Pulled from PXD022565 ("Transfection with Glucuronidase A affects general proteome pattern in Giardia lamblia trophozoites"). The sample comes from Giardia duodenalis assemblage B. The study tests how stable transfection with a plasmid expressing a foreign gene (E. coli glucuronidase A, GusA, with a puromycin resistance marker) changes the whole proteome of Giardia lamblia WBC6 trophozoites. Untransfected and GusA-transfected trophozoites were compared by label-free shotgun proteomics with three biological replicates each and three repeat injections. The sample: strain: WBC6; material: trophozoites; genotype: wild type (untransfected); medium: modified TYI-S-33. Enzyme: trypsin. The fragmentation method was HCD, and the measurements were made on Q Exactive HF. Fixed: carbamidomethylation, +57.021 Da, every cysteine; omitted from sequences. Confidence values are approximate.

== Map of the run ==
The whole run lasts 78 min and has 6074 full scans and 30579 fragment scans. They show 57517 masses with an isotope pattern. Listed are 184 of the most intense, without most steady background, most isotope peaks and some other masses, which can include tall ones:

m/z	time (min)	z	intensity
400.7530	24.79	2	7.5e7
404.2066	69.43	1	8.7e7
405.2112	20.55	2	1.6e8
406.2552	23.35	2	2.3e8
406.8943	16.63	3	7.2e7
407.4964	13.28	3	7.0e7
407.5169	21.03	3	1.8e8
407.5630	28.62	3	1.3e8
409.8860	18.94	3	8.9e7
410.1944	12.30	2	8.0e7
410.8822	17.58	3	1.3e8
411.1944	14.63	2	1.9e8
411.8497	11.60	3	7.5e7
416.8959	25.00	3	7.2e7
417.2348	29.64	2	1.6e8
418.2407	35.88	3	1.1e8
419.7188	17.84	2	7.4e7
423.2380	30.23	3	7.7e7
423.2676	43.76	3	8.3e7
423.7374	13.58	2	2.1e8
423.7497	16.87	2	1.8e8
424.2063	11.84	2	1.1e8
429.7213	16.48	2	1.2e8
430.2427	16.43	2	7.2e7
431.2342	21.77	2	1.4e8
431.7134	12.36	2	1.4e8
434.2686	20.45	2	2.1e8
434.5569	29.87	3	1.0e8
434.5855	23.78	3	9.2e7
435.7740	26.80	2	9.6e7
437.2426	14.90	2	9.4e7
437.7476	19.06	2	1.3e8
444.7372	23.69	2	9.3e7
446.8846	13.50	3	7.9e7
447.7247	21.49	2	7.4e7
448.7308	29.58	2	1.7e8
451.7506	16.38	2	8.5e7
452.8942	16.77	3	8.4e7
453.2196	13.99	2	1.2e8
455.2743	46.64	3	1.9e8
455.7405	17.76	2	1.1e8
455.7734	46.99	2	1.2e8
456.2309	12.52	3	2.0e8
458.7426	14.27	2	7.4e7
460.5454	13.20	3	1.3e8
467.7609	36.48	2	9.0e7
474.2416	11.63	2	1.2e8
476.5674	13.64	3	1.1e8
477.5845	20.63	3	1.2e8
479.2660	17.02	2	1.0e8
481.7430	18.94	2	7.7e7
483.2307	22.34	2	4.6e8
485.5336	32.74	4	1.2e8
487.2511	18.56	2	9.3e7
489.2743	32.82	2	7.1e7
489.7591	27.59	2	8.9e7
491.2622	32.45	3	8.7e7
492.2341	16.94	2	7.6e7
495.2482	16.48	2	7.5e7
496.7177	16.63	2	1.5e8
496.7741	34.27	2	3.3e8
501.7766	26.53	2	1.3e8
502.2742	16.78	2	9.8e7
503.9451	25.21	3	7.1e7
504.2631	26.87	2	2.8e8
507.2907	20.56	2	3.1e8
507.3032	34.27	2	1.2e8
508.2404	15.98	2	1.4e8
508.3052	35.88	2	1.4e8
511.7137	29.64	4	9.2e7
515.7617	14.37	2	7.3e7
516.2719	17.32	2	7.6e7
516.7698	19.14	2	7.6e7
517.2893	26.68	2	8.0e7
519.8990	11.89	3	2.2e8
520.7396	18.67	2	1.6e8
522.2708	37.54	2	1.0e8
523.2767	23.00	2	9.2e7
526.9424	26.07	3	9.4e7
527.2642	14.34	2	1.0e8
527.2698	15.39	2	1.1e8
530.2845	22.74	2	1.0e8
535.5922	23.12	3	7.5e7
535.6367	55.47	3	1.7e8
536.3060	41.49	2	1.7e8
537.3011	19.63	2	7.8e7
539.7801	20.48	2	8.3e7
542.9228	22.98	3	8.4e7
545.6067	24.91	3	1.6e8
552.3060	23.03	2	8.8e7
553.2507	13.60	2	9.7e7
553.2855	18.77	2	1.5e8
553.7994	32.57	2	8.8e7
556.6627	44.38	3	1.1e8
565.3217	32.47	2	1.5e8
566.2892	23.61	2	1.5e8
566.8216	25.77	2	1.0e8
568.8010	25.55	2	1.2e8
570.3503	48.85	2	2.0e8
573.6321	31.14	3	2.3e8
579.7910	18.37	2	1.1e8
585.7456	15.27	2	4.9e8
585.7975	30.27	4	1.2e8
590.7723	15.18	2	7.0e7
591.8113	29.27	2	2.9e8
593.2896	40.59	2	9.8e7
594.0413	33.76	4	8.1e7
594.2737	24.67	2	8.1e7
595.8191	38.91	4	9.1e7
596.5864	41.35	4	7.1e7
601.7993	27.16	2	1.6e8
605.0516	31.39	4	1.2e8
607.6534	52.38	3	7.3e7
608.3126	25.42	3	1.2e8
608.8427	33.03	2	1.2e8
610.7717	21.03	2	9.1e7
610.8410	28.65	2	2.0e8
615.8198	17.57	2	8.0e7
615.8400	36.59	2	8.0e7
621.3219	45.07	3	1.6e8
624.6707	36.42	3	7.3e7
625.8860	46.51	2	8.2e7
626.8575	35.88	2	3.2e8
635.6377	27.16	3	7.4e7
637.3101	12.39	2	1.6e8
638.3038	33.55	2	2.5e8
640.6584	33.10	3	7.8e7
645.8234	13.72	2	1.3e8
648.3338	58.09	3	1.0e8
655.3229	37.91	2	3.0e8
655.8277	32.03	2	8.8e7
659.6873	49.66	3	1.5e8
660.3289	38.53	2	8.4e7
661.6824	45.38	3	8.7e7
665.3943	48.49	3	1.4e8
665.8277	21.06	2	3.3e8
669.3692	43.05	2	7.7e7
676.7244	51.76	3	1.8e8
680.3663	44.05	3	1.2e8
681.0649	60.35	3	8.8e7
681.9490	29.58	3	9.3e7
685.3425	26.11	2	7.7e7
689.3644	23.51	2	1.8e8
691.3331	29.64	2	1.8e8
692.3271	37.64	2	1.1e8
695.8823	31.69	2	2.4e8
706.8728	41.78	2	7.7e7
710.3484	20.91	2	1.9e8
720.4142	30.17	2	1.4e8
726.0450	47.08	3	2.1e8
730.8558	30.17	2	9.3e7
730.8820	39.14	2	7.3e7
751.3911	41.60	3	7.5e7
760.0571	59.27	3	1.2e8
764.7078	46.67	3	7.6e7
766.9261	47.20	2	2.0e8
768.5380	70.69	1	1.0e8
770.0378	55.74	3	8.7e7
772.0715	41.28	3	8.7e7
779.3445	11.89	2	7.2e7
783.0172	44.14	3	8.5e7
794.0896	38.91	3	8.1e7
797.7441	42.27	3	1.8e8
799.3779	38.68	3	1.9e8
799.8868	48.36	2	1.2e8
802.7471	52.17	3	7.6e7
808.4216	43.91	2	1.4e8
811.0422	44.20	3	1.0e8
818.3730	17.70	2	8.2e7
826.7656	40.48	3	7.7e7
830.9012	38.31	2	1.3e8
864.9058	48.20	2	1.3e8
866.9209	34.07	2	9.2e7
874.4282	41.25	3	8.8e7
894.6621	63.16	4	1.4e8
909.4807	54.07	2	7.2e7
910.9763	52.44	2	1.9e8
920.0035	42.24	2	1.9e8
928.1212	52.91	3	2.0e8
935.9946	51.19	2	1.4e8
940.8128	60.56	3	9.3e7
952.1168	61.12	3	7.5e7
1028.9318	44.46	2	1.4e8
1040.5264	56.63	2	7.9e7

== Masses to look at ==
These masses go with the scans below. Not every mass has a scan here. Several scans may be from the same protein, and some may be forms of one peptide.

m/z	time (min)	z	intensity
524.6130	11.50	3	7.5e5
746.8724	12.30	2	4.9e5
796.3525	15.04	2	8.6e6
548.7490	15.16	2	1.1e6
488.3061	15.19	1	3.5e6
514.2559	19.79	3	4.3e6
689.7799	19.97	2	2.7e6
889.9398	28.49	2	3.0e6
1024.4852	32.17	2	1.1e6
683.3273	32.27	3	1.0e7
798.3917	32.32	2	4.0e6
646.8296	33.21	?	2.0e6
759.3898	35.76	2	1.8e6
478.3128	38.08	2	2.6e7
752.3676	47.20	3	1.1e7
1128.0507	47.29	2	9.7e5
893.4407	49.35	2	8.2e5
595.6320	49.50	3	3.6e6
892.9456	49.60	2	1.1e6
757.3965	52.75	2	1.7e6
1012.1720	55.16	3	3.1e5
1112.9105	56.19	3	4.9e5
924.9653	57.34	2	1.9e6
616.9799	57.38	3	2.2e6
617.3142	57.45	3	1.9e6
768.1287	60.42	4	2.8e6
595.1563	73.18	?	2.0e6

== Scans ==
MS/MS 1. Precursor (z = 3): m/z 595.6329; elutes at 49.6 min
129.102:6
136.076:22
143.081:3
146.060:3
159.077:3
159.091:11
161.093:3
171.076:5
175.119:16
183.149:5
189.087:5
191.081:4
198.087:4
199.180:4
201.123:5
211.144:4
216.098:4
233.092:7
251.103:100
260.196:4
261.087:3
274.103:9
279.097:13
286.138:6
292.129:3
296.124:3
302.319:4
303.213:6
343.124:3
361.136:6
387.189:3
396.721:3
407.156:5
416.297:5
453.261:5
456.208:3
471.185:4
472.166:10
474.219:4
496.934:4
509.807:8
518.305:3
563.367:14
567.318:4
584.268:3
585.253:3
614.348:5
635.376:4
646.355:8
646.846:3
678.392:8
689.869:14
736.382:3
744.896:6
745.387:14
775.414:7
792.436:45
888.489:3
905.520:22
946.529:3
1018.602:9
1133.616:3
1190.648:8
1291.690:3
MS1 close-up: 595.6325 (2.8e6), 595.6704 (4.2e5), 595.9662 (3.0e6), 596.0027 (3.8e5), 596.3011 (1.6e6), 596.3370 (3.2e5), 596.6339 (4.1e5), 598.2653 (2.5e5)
ID: DYQSTGDLINDFLKR, 0.99
Ion assignments: Y immonium 136.076; int(TG) 159.077; int(ST-CO) 161.093; int(ST-H2O) 171.076; y1 175.119; int(ST) 189.087; int(QS-H2O) 198.087; int(QS) 216.098; a2 251.103; b2-H2O 261.087; int(TGD) 274.103; b2 279.097; int(GDL) 286.138; int(YQ) 292.129; y2 303.213; int(STGD) 361.136; int(TGDL) 387.189; y6^2 396.721; b3 407.156; y3 416.297; y7^2 453.261; y8^2 509.807; y4 563.367; y9^2 567.318; y11^2 646.355; y5 678.392; y12^2 689.869; y13-H2O^2 744.896; y13-NH3^2 745.387; y6-NH3 775.414; y6 792.436; y7-NH3 888.489; y7 905.520; y8 1018.602; y9 1133.616; y10 1190.648; y11 1291.690

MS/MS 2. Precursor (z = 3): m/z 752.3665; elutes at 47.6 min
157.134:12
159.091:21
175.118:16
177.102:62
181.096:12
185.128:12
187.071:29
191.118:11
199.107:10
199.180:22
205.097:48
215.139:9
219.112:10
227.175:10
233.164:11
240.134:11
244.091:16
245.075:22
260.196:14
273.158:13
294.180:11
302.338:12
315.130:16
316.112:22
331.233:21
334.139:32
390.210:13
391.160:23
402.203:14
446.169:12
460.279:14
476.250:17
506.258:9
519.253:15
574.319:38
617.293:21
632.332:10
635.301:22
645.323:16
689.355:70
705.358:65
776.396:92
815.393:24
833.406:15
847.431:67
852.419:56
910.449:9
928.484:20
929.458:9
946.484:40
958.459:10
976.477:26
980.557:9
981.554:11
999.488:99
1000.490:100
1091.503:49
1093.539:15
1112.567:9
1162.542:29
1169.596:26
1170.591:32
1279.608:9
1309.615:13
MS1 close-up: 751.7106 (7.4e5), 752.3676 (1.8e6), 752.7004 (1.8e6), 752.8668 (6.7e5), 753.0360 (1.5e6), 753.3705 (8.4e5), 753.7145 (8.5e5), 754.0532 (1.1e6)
ID: EKVDYPTLFADEAAMNEALK, 0.99
Ion assignments: int(AL-CO) 157.134; int(PT-H2O) 181.096; int(AL) 185.128; int(AD) 187.071; int(FA-CO) 191.118; int(PT) 199.107; int(TL) 215.139; int(FA) 219.112; b2-H2O 240.134; int(NE) 244.091; int(DE) 245.075; y2 260.196; int(NEA) 315.130; int(ADE) 316.112; y3 331.233; int(FAD) 334.139; int(AMNE) 446.169; y4 460.279; int(KVDY) 506.258; y5 574.319; b5-H2O 617.293; b5 635.301; int(PTLFAD) 645.323; y6 705.358; y7 776.396; b7-H2O 815.393; b7 833.406; y8 847.431; b8-H2O 928.484; b8-NH3 929.458; b8 946.484; y9-H2O 958.459; y9 976.477; y18^2 999.488; y10 1091.503; y11 1162.542; b11 1279.608; y12 1309.615

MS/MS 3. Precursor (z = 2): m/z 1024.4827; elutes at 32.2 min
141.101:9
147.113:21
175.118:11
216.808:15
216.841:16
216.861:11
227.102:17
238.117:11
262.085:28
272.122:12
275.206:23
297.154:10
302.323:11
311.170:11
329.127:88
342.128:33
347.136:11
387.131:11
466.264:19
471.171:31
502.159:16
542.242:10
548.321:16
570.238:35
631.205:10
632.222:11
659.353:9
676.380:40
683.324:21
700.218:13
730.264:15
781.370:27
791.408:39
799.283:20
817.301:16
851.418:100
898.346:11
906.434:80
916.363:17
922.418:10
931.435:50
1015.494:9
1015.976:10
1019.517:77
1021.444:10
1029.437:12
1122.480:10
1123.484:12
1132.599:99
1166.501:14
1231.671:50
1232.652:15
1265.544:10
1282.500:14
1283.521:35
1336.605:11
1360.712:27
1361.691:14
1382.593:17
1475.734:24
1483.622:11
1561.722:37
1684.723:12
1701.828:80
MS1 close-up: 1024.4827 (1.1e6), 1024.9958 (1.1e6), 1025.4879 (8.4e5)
ID: VSCPEDEVLIDDQCIKK, 0.99
Ion assignments: y1 147.113; int(PE) 227.102; y2 275.206; b3-H2O 329.127; int(PED) 342.128; b3 347.136; int(CPE) 387.131; int(PEDE) 471.171; int(CPED) 502.159; y4 548.321; int(PEDEV) 570.238; y5-NH3 659.353; y5 676.380; int(PEDEVL) 683.324; y6 791.408; b7-H2O 799.283; b7 817.301; y14^2 851.418; y7 906.434; b8 916.363; y15^2 931.435; p-NH3^2 1015.976; y8 1019.517; y9 1132.599; y10 1231.671; y11 1360.712; y12 1475.734; b13-NH3 1483.622; y14 1701.828

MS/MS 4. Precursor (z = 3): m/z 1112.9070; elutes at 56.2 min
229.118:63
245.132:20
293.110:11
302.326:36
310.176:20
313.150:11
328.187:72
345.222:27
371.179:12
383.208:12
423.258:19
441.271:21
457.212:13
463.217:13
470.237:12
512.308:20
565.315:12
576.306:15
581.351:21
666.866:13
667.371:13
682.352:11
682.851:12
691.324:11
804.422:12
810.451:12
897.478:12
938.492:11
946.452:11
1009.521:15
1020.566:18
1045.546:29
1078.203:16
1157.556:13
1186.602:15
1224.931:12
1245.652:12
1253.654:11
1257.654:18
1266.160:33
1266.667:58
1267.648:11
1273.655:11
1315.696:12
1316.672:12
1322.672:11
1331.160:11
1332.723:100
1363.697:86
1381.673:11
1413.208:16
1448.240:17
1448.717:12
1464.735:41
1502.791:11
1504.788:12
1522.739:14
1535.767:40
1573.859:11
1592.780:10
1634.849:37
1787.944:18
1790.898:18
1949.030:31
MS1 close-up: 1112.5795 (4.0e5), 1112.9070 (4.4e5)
ID: EVVIAYEPVWSIGTGVVATPEQAEEVHVGLR isolated at M+2, 0.90
Ion assignments: b2 229.118; int(YE) 293.110; b3-H2O 310.176; b3 328.187; y3 345.222; int(PVW) 383.208; b4-H2O 423.258; b4 441.271; int(PVWS) 470.237; b5 512.308; y5 581.351; y12^2 682.352; y12^2+i 682.851; b7 804.422; y8 938.492; b10 1186.602; a11 1245.652; y24-NH3^2 1257.654; y24^2 1266.160; y11 1266.667; b11 1273.655; y12 1363.697; y13 1464.735; y14 1535.767; y15 1634.849; y19 1949.030

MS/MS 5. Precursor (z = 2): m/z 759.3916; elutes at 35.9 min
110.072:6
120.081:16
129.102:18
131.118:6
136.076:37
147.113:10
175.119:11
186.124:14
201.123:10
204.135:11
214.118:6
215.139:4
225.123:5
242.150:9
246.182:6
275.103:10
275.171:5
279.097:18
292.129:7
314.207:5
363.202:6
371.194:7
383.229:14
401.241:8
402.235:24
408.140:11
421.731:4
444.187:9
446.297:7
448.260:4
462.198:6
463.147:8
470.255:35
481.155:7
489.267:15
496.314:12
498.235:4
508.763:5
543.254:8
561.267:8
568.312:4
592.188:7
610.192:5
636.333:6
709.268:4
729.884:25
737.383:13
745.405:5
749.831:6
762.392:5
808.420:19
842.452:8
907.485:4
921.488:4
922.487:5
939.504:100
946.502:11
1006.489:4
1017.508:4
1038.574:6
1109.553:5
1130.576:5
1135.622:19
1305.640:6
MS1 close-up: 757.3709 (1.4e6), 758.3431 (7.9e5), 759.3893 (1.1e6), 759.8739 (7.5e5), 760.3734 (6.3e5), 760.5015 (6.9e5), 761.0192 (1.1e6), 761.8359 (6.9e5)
ID: SGFSTVPPGPYPVGR, 0.90
Ion assignments: F immonium 120.081; Y immonium 136.076; y1 175.119; b3 292.129; y8^2 421.731; b5-H2O 462.198; y9^2 470.255; b6-H2O 561.267; y7 745.405; y8 842.452; y9-NH3 922.487; y9 939.504; y10 1038.574

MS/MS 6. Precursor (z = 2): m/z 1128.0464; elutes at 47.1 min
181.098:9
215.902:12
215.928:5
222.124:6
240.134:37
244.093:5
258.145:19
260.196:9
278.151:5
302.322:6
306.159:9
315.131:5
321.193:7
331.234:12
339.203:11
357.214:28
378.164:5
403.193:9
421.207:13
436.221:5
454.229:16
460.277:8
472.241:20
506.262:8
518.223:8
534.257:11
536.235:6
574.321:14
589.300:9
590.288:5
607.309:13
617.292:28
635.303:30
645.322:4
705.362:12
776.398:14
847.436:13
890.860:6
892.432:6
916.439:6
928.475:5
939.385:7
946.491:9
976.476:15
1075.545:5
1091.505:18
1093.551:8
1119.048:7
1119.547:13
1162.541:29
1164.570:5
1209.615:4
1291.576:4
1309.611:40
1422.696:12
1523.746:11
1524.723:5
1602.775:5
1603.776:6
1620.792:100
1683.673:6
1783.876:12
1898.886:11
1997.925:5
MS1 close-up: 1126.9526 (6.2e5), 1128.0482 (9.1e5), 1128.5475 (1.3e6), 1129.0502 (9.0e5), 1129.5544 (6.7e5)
The same neutral mass as scan 2, at another charge and at about the same time. The peaks in common include that scan's y5, y6, y7, y8, y9, y10, y11 and y12.
ID: EKVDYPTLFADEAAMNEALK, 0.99
Ion assignments: b2-H2O 240.134; int(NE) 244.093; b2 258.145; y2 260.196; int(NEA) 315.131; y3 331.234; b3-H2O 339.203; b3 357.214; int(VDY) 378.164; b4-H2O 454.229; y4 460.277; b4 472.241; int(KVDY) 506.262; y5 574.321; a5 607.309; b5-H2O 617.292; b5 635.303; int(PTLFAD) 645.322; y6 705.362; y7 776.398; y8 847.436; y16^2 892.432; b8-H2O 928.475; b8 946.491; y9 976.476; b9-H2O 1075.545; y10 1091.505; b9 1093.551; p-H2O^2 1119.048; p-NH3^2 1119.547; y11 1162.541; y12 1309.611; y13 1422.696; y14 1523.746; y15-H2O 1602.775; y15-NH3 1603.776; y15 1620.792; y17 1898.886

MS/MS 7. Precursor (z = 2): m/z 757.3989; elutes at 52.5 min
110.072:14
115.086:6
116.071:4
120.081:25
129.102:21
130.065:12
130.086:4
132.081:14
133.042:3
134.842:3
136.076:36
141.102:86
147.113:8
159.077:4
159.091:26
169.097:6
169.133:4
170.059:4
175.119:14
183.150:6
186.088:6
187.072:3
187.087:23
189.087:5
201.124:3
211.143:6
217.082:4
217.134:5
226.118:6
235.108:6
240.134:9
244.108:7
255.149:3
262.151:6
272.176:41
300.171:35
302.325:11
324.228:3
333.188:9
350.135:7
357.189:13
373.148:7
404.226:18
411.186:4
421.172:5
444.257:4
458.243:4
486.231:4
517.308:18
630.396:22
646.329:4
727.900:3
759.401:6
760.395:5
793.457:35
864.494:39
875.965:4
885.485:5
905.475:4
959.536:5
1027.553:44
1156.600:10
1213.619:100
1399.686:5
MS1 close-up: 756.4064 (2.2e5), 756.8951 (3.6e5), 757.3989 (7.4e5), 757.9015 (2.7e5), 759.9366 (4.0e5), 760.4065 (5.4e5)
ID: LWGEYAYLLAASR isolated at M+1, 0.99
Ion assignments: Y immonium 136.076; int(AS) 159.077; W immonium 159.091; y1 175.119; int(GE) 187.072; int(YA) 235.108; int(WG) 244.108; y2 262.151; a2 272.176; b2 300.171; y3 333.188; int(GEY) 350.135; b3 357.189; int(WGE) 373.148; y4 404.226; int(GEYA) 421.172; a4 458.243; b4 486.231; y5 517.308; y6 630.396; y7 793.457; y8 864.494; y9 1027.553; y10 1156.600; y11 1213.619; y12 1399.686

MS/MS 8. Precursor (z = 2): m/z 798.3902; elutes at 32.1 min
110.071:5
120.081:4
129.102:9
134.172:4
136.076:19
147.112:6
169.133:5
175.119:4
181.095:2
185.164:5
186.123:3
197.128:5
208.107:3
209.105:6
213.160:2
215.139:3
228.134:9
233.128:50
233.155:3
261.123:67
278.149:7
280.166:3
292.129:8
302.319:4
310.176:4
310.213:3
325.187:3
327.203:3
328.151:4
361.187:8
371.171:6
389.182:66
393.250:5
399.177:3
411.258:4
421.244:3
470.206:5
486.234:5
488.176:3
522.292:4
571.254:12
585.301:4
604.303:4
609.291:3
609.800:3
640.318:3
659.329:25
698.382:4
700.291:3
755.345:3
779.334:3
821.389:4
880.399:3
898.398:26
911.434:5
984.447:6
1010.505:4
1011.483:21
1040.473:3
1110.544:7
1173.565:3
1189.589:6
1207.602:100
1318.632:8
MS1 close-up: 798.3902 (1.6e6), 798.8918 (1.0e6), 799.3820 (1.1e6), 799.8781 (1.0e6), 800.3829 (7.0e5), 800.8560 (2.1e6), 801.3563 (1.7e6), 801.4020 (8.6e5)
ID: PYQPVLTPETCYK, 0.99
Ion assignments: y1-H2O 129.102; Y immonium 136.076; y1 147.112; int(PV-CO) 169.133; int(VL-CO) 185.164; int(PV) 197.128; int(VL) 213.160; int(LT) 215.139; a2 233.128; b2 261.123; int(YQ) 292.129; y2 310.176; int(PVL) 310.213; int(QPV) 325.187; int(TPE) 328.151; a3 361.187; b3-H2O 371.171; b3 389.182; y6^2 399.177; int(PVLT) 411.258; y3 470.206; b4 486.234; y4 571.254; b5 585.301; y10^2 604.303; y11-H2O^2 659.329; b6 698.382; y5 700.291; y6-H2O 779.334; y7 898.398; y8 1011.483; y9 1110.544; y10-H2O 1189.589; y10 1207.602; y11-NH3 1318.632

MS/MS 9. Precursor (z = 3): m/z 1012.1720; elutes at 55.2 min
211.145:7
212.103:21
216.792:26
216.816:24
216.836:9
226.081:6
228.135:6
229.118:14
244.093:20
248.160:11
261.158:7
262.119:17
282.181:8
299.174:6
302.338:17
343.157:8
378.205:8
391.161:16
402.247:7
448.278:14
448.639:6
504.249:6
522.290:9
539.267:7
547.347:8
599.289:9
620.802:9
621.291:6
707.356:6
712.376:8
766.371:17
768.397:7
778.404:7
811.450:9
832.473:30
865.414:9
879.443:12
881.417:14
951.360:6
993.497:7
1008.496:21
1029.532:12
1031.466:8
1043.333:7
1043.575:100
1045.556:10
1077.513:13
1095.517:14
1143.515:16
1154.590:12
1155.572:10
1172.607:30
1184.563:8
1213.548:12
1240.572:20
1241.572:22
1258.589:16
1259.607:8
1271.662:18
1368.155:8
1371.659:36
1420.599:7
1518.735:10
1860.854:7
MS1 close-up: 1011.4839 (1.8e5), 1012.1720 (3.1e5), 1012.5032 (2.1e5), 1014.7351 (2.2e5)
ID: DILASHEIESYLFNEVEPNPSTVTVTK isolated at M+2, 0.60 or DILASHEIESYLFN[Deamidated]EVEPNPSTVTVTK isolated at M+1, 0.40
Ion assignments (top candidate): int(PN) 212.103; int(NE-H2O) 226.081; b2 229.118; int(NE) 244.093; y2 248.160; int(LF) 261.158; int(FN) 262.119; int(NEV) 343.157; int(FNE) 391.161; y4 448.278; y10^2 522.290; b10-H2O^2 539.267; y5 547.347; b11-H2O^2 620.802; b7 766.371; y8 832.473; b8 879.443; b15^2 881.417; b9 1008.496; y10 1043.575; y19^2 1077.513; b10 1095.517; y11-H2O 1154.590; y11-NH3 1155.572; y11 1172.607; b21-NH3^2 1184.563; b11-H2O 1240.572; b11-H2O+i 1241.572; b11 1258.589; y12 1271.662; b12 1371.659; b13 1518.735

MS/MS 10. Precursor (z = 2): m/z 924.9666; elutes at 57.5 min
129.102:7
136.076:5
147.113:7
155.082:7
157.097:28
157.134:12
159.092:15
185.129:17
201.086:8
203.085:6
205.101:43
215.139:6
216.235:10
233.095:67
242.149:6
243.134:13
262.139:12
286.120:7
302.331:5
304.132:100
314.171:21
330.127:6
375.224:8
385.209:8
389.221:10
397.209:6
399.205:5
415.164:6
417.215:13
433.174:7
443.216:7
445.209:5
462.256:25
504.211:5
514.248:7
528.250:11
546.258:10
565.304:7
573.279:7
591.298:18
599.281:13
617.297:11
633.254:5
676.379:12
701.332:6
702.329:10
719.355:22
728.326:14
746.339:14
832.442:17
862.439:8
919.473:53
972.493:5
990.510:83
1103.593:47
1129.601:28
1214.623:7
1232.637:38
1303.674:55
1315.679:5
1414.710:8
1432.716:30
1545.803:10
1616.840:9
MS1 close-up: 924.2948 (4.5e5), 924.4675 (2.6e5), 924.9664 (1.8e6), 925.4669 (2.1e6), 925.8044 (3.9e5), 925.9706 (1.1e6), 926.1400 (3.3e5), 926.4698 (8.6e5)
ID: TMALEAEIASLQESLDK, 0.99
Ion assignments: y1-H2O 129.102; y1 147.113; int(AL-CO) 157.134; int(AL) 185.129; int(EA) 201.086; int(MA) 203.085; a2 205.101; int(LE-CO) 215.139; b2 233.095; int(LQ) 242.149; int(LE) 243.134; y2 262.139; b3-H2O 286.120; b3 304.132; int(ALE) 314.171; int(EAE) 330.127; y3 375.224; int(ALEA) 385.209; a4 389.221; b4-H2O 399.205; b4 417.215; int(LEAE) 443.216; int(MALE) 445.209; y4 462.256; b5-H2O 528.250; b5 546.258; y5 591.298; b6-H2O 599.281; b6 617.297; y6-NH3 702.329; y6 719.355; b7-H2O 728.326; b7 746.339; y7 832.442; y8 919.473; y9-H2O 972.493; y9 990.510; y10 1103.593; y11-H2O 1214.623; y11 1232.637; y12 1303.674; y13-H2O 1414.710; y13 1432.716; y14 1545.803; y15 1616.840

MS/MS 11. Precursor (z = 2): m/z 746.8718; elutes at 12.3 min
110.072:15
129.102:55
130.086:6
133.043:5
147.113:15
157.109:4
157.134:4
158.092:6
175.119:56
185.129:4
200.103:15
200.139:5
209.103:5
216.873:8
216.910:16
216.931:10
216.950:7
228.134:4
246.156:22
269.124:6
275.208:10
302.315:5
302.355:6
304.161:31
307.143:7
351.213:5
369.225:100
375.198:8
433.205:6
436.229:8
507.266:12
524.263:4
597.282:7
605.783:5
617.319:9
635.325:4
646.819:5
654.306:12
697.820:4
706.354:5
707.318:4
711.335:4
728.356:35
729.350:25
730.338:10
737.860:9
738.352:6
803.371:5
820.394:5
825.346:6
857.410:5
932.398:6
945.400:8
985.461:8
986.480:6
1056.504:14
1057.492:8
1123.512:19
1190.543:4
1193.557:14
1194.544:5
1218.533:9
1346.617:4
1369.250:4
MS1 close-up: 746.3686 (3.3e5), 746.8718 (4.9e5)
ID: AQVHAQAQSSDPPR isolated at M+1, 0.90
Ion assignments: H immonium 110.072; y1-H2O 157.109; y1-NH3 158.092; y1 175.119; b2 200.103; int(QV-CO) 200.139; int(HA) 209.103; int(QV) 228.134; y3-H2O 351.213; y3 369.225; b4 436.229; b5 507.266; y11^2 597.282; b6-H2O 617.319; b6 635.325; y12^2 646.819; b7 706.354; p-NH3^2 737.860; y8 857.410; y9 985.461; y10 1056.504; b11 1123.512; y11 1193.557

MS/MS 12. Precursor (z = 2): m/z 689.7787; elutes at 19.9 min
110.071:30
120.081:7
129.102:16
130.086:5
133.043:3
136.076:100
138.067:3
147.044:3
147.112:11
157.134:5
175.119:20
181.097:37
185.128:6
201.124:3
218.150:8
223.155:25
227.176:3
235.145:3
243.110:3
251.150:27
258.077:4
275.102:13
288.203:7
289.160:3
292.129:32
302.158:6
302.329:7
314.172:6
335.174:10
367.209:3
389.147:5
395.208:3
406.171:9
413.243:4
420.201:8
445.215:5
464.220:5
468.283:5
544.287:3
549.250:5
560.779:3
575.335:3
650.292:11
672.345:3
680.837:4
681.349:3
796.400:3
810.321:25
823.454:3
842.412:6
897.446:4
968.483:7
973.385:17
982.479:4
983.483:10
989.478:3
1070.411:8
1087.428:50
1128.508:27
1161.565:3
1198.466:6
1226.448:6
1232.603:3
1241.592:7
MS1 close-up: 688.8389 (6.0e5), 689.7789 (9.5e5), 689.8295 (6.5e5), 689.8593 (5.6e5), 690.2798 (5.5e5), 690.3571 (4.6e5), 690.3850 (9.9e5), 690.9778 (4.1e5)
ID: YQNYCTEMNR, 0.99
Ion assignments: C(cam) immonium 133.043; Y immonium 136.076; y1 175.119; int(QN) 243.110; b2-NH3 275.102; y2 289.160; b2 292.129; b3-NH3 389.147; b3 406.171; y3 420.201; y5 650.292; y6 810.321; y7 973.385; y8-NH3 1070.411; y8 1087.428; y9-NH3 1198.466

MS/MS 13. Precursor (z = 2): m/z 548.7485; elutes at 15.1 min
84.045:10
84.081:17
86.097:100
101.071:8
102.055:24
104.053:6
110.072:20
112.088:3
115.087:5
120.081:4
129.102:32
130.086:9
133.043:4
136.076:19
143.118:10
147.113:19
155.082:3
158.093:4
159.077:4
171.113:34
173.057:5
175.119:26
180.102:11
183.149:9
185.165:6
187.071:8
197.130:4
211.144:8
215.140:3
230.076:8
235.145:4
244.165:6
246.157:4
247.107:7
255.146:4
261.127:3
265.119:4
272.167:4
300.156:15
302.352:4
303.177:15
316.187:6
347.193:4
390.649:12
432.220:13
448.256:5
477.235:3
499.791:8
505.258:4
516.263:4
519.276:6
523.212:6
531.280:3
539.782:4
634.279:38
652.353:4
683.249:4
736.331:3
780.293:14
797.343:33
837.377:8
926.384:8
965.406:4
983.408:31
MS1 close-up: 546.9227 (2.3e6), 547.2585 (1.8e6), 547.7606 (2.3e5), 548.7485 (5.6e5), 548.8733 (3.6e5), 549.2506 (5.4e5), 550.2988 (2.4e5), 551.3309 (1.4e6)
ID: LGEYSDEQR, 0.99
Ion assignments: E-H2O immonium 84.045; L/I immonium 86.097; Q immonium 101.071; E immonium 102.055; R-NH3 immonium 112.088; Y immonium 136.076; a2 143.118; y1-NH3 158.093; int(GE-CO) 159.077; b2 171.113; y1 175.119; int(GE) 187.071; y4-H2O^2 265.119; b3 300.156; y2 303.177; y3 432.220; y5 634.279; y6 797.343; y7 926.384; y8 983.408

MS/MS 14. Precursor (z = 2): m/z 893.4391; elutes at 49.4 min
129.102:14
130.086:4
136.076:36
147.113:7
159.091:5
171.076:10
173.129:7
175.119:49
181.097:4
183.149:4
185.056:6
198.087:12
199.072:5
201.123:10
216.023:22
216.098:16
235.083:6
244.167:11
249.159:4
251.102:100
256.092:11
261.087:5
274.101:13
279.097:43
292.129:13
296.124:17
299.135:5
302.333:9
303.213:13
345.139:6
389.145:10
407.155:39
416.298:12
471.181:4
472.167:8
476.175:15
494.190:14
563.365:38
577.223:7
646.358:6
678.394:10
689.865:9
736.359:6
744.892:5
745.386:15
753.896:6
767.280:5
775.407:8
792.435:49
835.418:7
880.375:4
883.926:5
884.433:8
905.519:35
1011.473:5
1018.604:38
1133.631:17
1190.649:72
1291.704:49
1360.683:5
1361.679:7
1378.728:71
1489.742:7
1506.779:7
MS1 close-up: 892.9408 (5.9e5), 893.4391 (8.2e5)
ID: DYQSTGDLINDFLKR isolated at M+1, 0.90
Ion assignments: Y immonium 136.076; y1 175.119; int(QS-H2O) 198.087; int(QS) 216.098; a2 251.102; int(TGD-H2O) 256.092; b2-H2O 261.087; int(TGD) 274.101; b2 279.097; int(YQ) 292.129; y2 303.213; b3-H2O 389.145; b3 407.155; y3 416.298; b4-H2O 476.175; b4 494.190; y4 563.365; b5-H2O 577.223; y11^2 646.358; y5 678.394; y12^2 689.865; y13-H2O^2 744.892; y13-NH3^2 745.386; y13^2 753.896; b7 767.280; y6-NH3 775.407; y6 792.435; b8 880.375; p-NH3^2 884.433; y7 905.519; y8 1018.604; y9 1133.631; y10 1190.649; y11 1291.704; y12 1378.728; y13 1506.779

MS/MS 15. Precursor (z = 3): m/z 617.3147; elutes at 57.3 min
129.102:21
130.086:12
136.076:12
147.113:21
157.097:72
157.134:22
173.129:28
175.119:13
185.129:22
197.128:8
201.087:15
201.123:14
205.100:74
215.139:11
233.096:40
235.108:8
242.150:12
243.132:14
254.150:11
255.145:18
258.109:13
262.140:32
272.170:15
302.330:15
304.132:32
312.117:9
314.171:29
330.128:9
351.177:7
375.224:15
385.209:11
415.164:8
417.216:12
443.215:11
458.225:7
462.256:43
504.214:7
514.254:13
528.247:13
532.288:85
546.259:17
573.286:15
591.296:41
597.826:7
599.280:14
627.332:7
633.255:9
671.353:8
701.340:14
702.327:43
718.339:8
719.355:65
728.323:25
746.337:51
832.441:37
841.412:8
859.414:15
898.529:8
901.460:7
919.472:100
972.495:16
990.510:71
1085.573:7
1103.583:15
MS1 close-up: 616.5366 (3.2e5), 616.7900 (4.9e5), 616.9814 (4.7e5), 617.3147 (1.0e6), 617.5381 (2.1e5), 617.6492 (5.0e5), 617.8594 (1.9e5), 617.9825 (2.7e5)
ID: TMALEAEIASLQESLDK isolated at M+1, 0.99
Ion assignments: y1-H2O 129.102; y1-NH3 130.086; y1 147.113; int(AL-CO) 157.134; int(SL-CO) 173.129; int(AL) 185.129; int(EA) 201.087; int(SL) 201.123; a2 205.100; int(LE-CO) 215.139; b2 233.096; int(LQ) 242.150; int(LE) 243.132; int(QE) 258.109; y2 262.140; b3 304.132; int(EAE-H2O) 312.117; int(ALE) 314.171; int(EAE) 330.128; y6-H2O^2 351.177; y3 375.224; int(ALEA) 385.209; b4 417.216; int(LEAE) 443.215; int(SLQE) 458.225; y4 462.256; b5-H2O 528.247; b5 546.259; y5-H2O 573.286; y5 591.296; b6-H2O 599.280; y6-H2O 701.340; y6-NH3 702.327; a7 718.339; y6 719.355; b7-H2O 728.323; b7 746.337; y7 832.441; b8-H2O 841.412; b8 859.414; y8-H2O 901.460; y8 919.472; y9-H2O 972.495; y9 990.510; y10-H2O 1085.573

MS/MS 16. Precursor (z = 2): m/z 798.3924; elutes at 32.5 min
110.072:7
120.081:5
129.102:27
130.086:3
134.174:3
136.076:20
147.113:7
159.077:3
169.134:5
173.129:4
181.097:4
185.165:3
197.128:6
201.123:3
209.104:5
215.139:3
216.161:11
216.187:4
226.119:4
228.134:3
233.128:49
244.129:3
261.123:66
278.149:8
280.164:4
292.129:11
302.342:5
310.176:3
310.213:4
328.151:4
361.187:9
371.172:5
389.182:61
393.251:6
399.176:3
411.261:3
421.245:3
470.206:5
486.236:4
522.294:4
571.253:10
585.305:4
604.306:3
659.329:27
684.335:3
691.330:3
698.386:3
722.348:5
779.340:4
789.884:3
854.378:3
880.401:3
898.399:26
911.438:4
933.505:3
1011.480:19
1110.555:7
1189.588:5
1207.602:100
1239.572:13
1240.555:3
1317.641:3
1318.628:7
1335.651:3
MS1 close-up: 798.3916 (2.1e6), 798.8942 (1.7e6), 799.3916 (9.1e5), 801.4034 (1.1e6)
Same precursor as scan 8 and at about the same time. The peaks in common include that scan's y3, y4, y6^2, y7, y8, y9, y10 and y10^2.
ID: PYQPVLTPETCYK, 0.99
Ion assignments: y1-H2O 129.102; y1-NH3 130.086; Y immonium 136.076; y1 147.113; int(PV-CO) 169.134; int(PV) 197.128; int(LT) 215.139; int(QP) 226.119; a2 233.128; b2 261.123; int(YQ) 292.129; y2 310.176; int(PVL) 310.213; int(TPE) 328.151; a3 361.187; b3-H2O 371.172; b3 389.182; y6^2 399.176; int(PVLT) 411.261; y3 470.206; b4 486.236; y4 571.253; b5 585.305; y10^2 604.306; y11-H2O^2 659.329; b6 698.386; y6-H2O 779.340; p-NH3^2 789.884; y7 898.399; y8 1011.480; y9 1110.555; y10-H2O 1189.588; y10 1207.602; y11-H2O 1317.641; y11-NH3 1318.628; y11 1335.651

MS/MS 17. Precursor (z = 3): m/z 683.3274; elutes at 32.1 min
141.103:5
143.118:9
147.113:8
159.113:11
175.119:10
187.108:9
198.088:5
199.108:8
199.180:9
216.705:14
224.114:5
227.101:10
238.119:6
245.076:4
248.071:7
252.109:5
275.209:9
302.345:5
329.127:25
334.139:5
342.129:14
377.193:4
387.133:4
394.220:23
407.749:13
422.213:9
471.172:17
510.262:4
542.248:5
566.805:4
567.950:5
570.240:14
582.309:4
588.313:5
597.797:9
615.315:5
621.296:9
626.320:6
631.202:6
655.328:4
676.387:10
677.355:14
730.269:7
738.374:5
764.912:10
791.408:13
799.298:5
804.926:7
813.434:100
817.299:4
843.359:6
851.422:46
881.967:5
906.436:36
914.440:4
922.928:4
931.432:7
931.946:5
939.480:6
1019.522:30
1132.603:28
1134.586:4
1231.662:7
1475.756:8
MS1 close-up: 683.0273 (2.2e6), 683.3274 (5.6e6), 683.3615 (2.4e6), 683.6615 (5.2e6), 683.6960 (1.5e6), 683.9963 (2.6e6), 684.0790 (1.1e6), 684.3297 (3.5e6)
The same neutral mass as scan 3, at another charge and at about the same time. Recurring here: that scan's y6, y7, y8, y9, y10, y12, y14^2 and y15^2.
ID: VSCPEDEVLIDDQCIKK, 0.99
Ion assignments: y1 147.113; a2 159.113; b2 187.108; y2 275.209; b3-H2O 329.127; int(PED) 342.129; int(CPE) 387.133; int(PEDE) 471.172; y8^2 510.262; y9^2 566.805; y14^3 567.950; int(PEDEV) 570.240; y15^3 621.296; y5 676.387; y12^2 738.374; y6 791.408; b7-H2O 799.298; b7 817.299; y14^2 851.422; y7 906.436; y15-NH3^2 922.928; y15^2 931.432; y8 1019.522; y9 1132.603; y10 1231.662; y12 1475.756

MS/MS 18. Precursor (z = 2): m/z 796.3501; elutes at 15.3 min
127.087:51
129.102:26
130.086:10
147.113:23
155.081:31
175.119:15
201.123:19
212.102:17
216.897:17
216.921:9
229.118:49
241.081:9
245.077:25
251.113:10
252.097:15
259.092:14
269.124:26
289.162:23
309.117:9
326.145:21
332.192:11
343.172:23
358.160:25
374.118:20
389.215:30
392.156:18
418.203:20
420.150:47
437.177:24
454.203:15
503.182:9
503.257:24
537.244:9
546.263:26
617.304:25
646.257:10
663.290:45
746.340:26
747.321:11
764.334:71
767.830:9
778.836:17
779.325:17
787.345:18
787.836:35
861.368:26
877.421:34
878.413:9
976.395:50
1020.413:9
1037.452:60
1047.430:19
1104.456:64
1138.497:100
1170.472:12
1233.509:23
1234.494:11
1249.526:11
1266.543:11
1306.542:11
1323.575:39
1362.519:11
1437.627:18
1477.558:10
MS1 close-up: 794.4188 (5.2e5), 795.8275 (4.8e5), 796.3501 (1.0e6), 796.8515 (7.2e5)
ID: GPNGQTCLTCNGGQK, 0.99
Ion assignments: a2 127.087; y1-H2O 129.102; y1-NH3 130.086; y1 147.113; b2 155.081; int(PN) 212.102; b3-H2O 251.113; b3-NH3 252.097; b3 269.124; b4-NH3 309.117; b4 326.145; y3 332.192; y4 389.215; b5-NH3 437.177; b5 454.203; y5 503.257; b6-H2O 537.244; y6-NH3 646.257; y6 663.290; y7-NH3 747.321; y7 764.334; y14^2 767.830; p-H2O^2 787.345; p-NH3^2 787.836; y8 877.421; y9-NH3 1020.413; y9 1037.452; y10 1138.497; y11-NH3 1249.526; y11 1266.543; y12-NH3 1306.542; y12 1323.575; y13 1437.627

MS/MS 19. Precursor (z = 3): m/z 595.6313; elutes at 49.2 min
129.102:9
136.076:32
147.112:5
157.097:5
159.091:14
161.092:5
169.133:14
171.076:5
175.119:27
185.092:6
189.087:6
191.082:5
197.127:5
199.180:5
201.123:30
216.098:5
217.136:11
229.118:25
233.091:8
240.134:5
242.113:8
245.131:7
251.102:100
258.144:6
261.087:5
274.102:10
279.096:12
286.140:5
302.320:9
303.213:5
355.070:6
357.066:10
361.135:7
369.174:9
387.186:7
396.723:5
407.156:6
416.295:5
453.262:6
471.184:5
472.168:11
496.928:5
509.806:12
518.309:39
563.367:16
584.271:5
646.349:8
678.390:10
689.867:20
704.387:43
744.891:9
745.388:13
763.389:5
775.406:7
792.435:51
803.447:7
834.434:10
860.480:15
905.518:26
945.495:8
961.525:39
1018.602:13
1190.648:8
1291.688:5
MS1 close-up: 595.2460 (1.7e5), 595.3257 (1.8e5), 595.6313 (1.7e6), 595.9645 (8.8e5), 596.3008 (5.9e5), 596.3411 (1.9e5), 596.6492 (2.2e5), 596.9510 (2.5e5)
The same precursor as scan 1 and at about the same time. Shared peaks include scan 1's y7, y7^2, y8, y8^2, y10, y11, y11^2 and y12^2.
ID: DYQSTGDLINDFLKR, 0.99
Ion assignments: Y immonium 136.076; int(ST-CO) 161.092; int(ST-H2O) 171.076; y1 175.119; int(ST) 189.087; int(DL-CO) 201.123; int(QS) 216.098; int(DL) 229.118; a2 251.102; b2-H2O 261.087; int(TGD) 274.102; b2 279.096; int(GDL) 286.140; y2 303.213; int(STGD) 361.135; int(TGDL) 387.186; y6^2 396.723; b3 407.156; y3 416.295; y7^2 453.262; y8^2 509.806; y4 563.367; y11^2 646.349; y5 678.390; y12^2 689.867; y13-H2O^2 744.891; y13-NH3^2 745.388; y6-NH3 775.406; y6 792.435; y7 905.518; y8 1018.602; y10 1190.648; y11 1291.688

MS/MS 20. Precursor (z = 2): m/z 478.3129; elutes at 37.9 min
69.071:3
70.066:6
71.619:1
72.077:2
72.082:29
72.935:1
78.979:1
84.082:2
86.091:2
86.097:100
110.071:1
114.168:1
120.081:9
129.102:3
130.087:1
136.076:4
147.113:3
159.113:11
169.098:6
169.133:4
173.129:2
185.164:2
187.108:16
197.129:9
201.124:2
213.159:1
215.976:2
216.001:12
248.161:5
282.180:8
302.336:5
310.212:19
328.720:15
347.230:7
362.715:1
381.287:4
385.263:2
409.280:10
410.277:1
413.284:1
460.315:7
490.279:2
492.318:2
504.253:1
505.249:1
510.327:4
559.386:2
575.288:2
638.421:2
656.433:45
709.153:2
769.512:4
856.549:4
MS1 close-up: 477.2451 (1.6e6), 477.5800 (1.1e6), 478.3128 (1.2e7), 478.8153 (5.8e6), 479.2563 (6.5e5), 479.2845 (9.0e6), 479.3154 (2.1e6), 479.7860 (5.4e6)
ID: VSIPVLVTK, 0.99
Ion assignments: P immonium 70.066; V immonium 72.082; K-NH3 immonium 84.082; L/I immonium 86.097; y1-H2O 129.102; y1-NH3 130.087; y1 147.113; a2 159.113; b2-H2O 169.098; int(PV-CO) 169.133; int(SI-CO) 173.129; int(VL-CO) 185.164; b2 187.108; int(PV) 197.129; int(SI) 201.124; int(VL) 213.159; y2 248.161; b3-H2O 282.180; int(IPV) 310.212; y6^2 328.720; y3 347.230; y7^2 385.263; int(PVLV) 409.280; y4 460.315; int(PVLVT) 510.327; y5 559.386; y6-H2O 638.421; y6 656.433; y7 769.512; y8 856.549

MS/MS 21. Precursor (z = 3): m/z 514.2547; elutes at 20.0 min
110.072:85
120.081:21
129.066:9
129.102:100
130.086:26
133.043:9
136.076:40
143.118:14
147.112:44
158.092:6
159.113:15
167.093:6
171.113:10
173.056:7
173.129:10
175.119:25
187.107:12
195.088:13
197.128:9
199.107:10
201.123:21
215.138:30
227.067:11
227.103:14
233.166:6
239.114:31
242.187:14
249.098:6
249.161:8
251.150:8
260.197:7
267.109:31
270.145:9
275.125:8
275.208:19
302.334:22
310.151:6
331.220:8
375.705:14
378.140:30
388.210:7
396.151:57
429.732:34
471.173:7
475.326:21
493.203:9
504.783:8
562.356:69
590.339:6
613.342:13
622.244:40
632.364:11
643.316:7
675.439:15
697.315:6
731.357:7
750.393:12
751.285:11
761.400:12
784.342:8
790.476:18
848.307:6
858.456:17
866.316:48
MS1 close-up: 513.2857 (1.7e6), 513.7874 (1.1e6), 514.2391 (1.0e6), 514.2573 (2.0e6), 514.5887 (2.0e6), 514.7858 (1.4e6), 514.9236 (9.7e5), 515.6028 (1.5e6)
ID: HEEPEEDISSLKK, 0.99
Ion assignments: H immonium 110.072; y1-H2O 129.102; y1-NH3 130.086; y1 147.112; int(IS-CO) 173.129; int(EP-CO) 199.107; int(IS) 201.123; int(EP) 227.103; a2 239.114; int(LK) 242.187; b2-H2O 249.098; b2 267.109; y2 275.208; b3-H2O 378.140; b3 396.151; int(PEED) 471.173; y4 475.326; b4 493.203; y5 562.356; b5 622.244; y6 675.439; b6 751.285; b7-H2O 848.307; b7 866.316

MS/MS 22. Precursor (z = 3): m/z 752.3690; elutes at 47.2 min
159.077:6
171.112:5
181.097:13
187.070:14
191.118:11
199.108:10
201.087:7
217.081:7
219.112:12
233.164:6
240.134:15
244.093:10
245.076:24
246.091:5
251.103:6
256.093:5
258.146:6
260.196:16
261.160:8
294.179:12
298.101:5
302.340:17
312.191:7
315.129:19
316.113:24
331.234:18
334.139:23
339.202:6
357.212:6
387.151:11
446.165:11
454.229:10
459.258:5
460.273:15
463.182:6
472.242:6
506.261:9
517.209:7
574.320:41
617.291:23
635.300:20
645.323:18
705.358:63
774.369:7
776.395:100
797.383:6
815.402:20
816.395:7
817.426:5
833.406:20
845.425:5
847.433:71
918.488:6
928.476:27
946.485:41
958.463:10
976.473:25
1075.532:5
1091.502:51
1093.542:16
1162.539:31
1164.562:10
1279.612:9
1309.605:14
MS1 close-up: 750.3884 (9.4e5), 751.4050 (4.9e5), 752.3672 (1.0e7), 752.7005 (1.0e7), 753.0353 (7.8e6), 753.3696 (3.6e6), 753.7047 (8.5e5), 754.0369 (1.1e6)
Same neutral mass as scan 6, in a different charge state and at about the same time. Recurring here: scan 6's y5, y6, y7, y8, y9, y10, y11 and y12.
ID: EKVDYPTLFADEAAMNEALK, 0.99
Ion assignments: int(AD-CO) 159.077; int(PT-CO) 171.112; int(PT-H2O) 181.097; int(AD) 187.070; int(FA-CO) 191.118; int(PT) 199.108; int(EA) 201.087; int(DE-CO) 217.081; int(FA) 219.112; int(LF-CO) 233.164; b2-H2O 240.134; int(NE) 244.093; int(DE) 245.076; int(MN) 246.091; b2 258.146; y2 260.196; int(LF) 261.160; int(PTL-H2O) 294.179; int(ADE-H2O) 298.101; int(PTL) 312.191; int(NEA) 315.129; int(ADE) 316.113; y3 331.234; int(FAD) 334.139; b3-H2O 339.202; b3 357.212; int(ADEA) 387.151; b4-H2O 454.229; int(PTLF) 459.258; y4 460.273; int(FADE) 463.182; b4 472.242; int(KVDY) 506.261; y5 574.320; b5-H2O 617.291; b5 635.300; int(PTLFAD) 645.323; y6 705.358; y7 776.395; b7 833.406; y8 847.433; a8 918.488; b8-H2O 928.476; b8 946.485; y9-H2O 958.463; y9 976.473; y10 1091.502; y11 1162.539; b11 1279.612; y12 1309.605

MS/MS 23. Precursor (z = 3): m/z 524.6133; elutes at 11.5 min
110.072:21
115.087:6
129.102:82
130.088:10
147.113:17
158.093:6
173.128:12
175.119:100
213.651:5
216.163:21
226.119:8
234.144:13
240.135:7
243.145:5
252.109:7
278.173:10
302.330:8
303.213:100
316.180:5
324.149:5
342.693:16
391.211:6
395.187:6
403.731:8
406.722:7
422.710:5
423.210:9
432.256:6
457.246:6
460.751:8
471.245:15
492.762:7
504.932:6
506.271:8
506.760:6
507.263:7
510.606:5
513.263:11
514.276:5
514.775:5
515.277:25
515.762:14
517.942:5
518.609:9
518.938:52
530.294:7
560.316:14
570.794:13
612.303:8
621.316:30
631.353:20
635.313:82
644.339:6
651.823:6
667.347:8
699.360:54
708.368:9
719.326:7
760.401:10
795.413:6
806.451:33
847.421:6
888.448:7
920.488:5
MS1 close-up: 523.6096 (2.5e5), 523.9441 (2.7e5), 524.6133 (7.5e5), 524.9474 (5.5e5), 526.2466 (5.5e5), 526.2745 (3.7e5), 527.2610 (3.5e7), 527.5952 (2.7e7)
ID: unknown

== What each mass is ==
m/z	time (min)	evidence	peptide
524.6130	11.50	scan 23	unknown
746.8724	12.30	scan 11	AQVHAQAQSSDPPR isolated at M+1
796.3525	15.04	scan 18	GPNGQTCLTCNGGQK
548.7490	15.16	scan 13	LGEYSDEQR
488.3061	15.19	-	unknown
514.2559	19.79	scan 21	HEEPEEDISSLKK
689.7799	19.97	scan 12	YQNYCTEMNR
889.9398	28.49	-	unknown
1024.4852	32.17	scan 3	VSCPEDEVLIDDQCIKK
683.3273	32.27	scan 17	VSCPEDEVLIDDQCIKK
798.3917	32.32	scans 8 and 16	PYQPVLTPETCYK
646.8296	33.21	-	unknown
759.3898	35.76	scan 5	SGFSTVPPGPYPVGR
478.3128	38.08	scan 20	VSIPVLVTK
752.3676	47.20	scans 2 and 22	EKVDYPTLFADEAAMNEALK
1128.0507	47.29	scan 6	EKVDYPTLFADEAAMNEALK
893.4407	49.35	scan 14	DYQSTGDLINDFLKR isolated at M+1
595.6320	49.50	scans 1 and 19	DYQSTGDLINDFLKR
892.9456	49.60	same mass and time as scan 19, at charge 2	DYQSTGDLINDFLKR
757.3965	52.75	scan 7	LWGEYAYLLAASR isolated at M+1
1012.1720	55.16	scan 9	DILASHEIESYLFNEVEPNPSTVTVTK isolated at M+2 (uncertain)
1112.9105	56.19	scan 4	EVVIAYEPVWSIGTGVVATPEQAEEVHVGLR isolated at M+2
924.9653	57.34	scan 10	TMALEAEIASLQESLDK
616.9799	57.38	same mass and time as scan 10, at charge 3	TMALEAEIASLQESLDK
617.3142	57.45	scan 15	TMALEAEIASLQESLDK isolated at M+1
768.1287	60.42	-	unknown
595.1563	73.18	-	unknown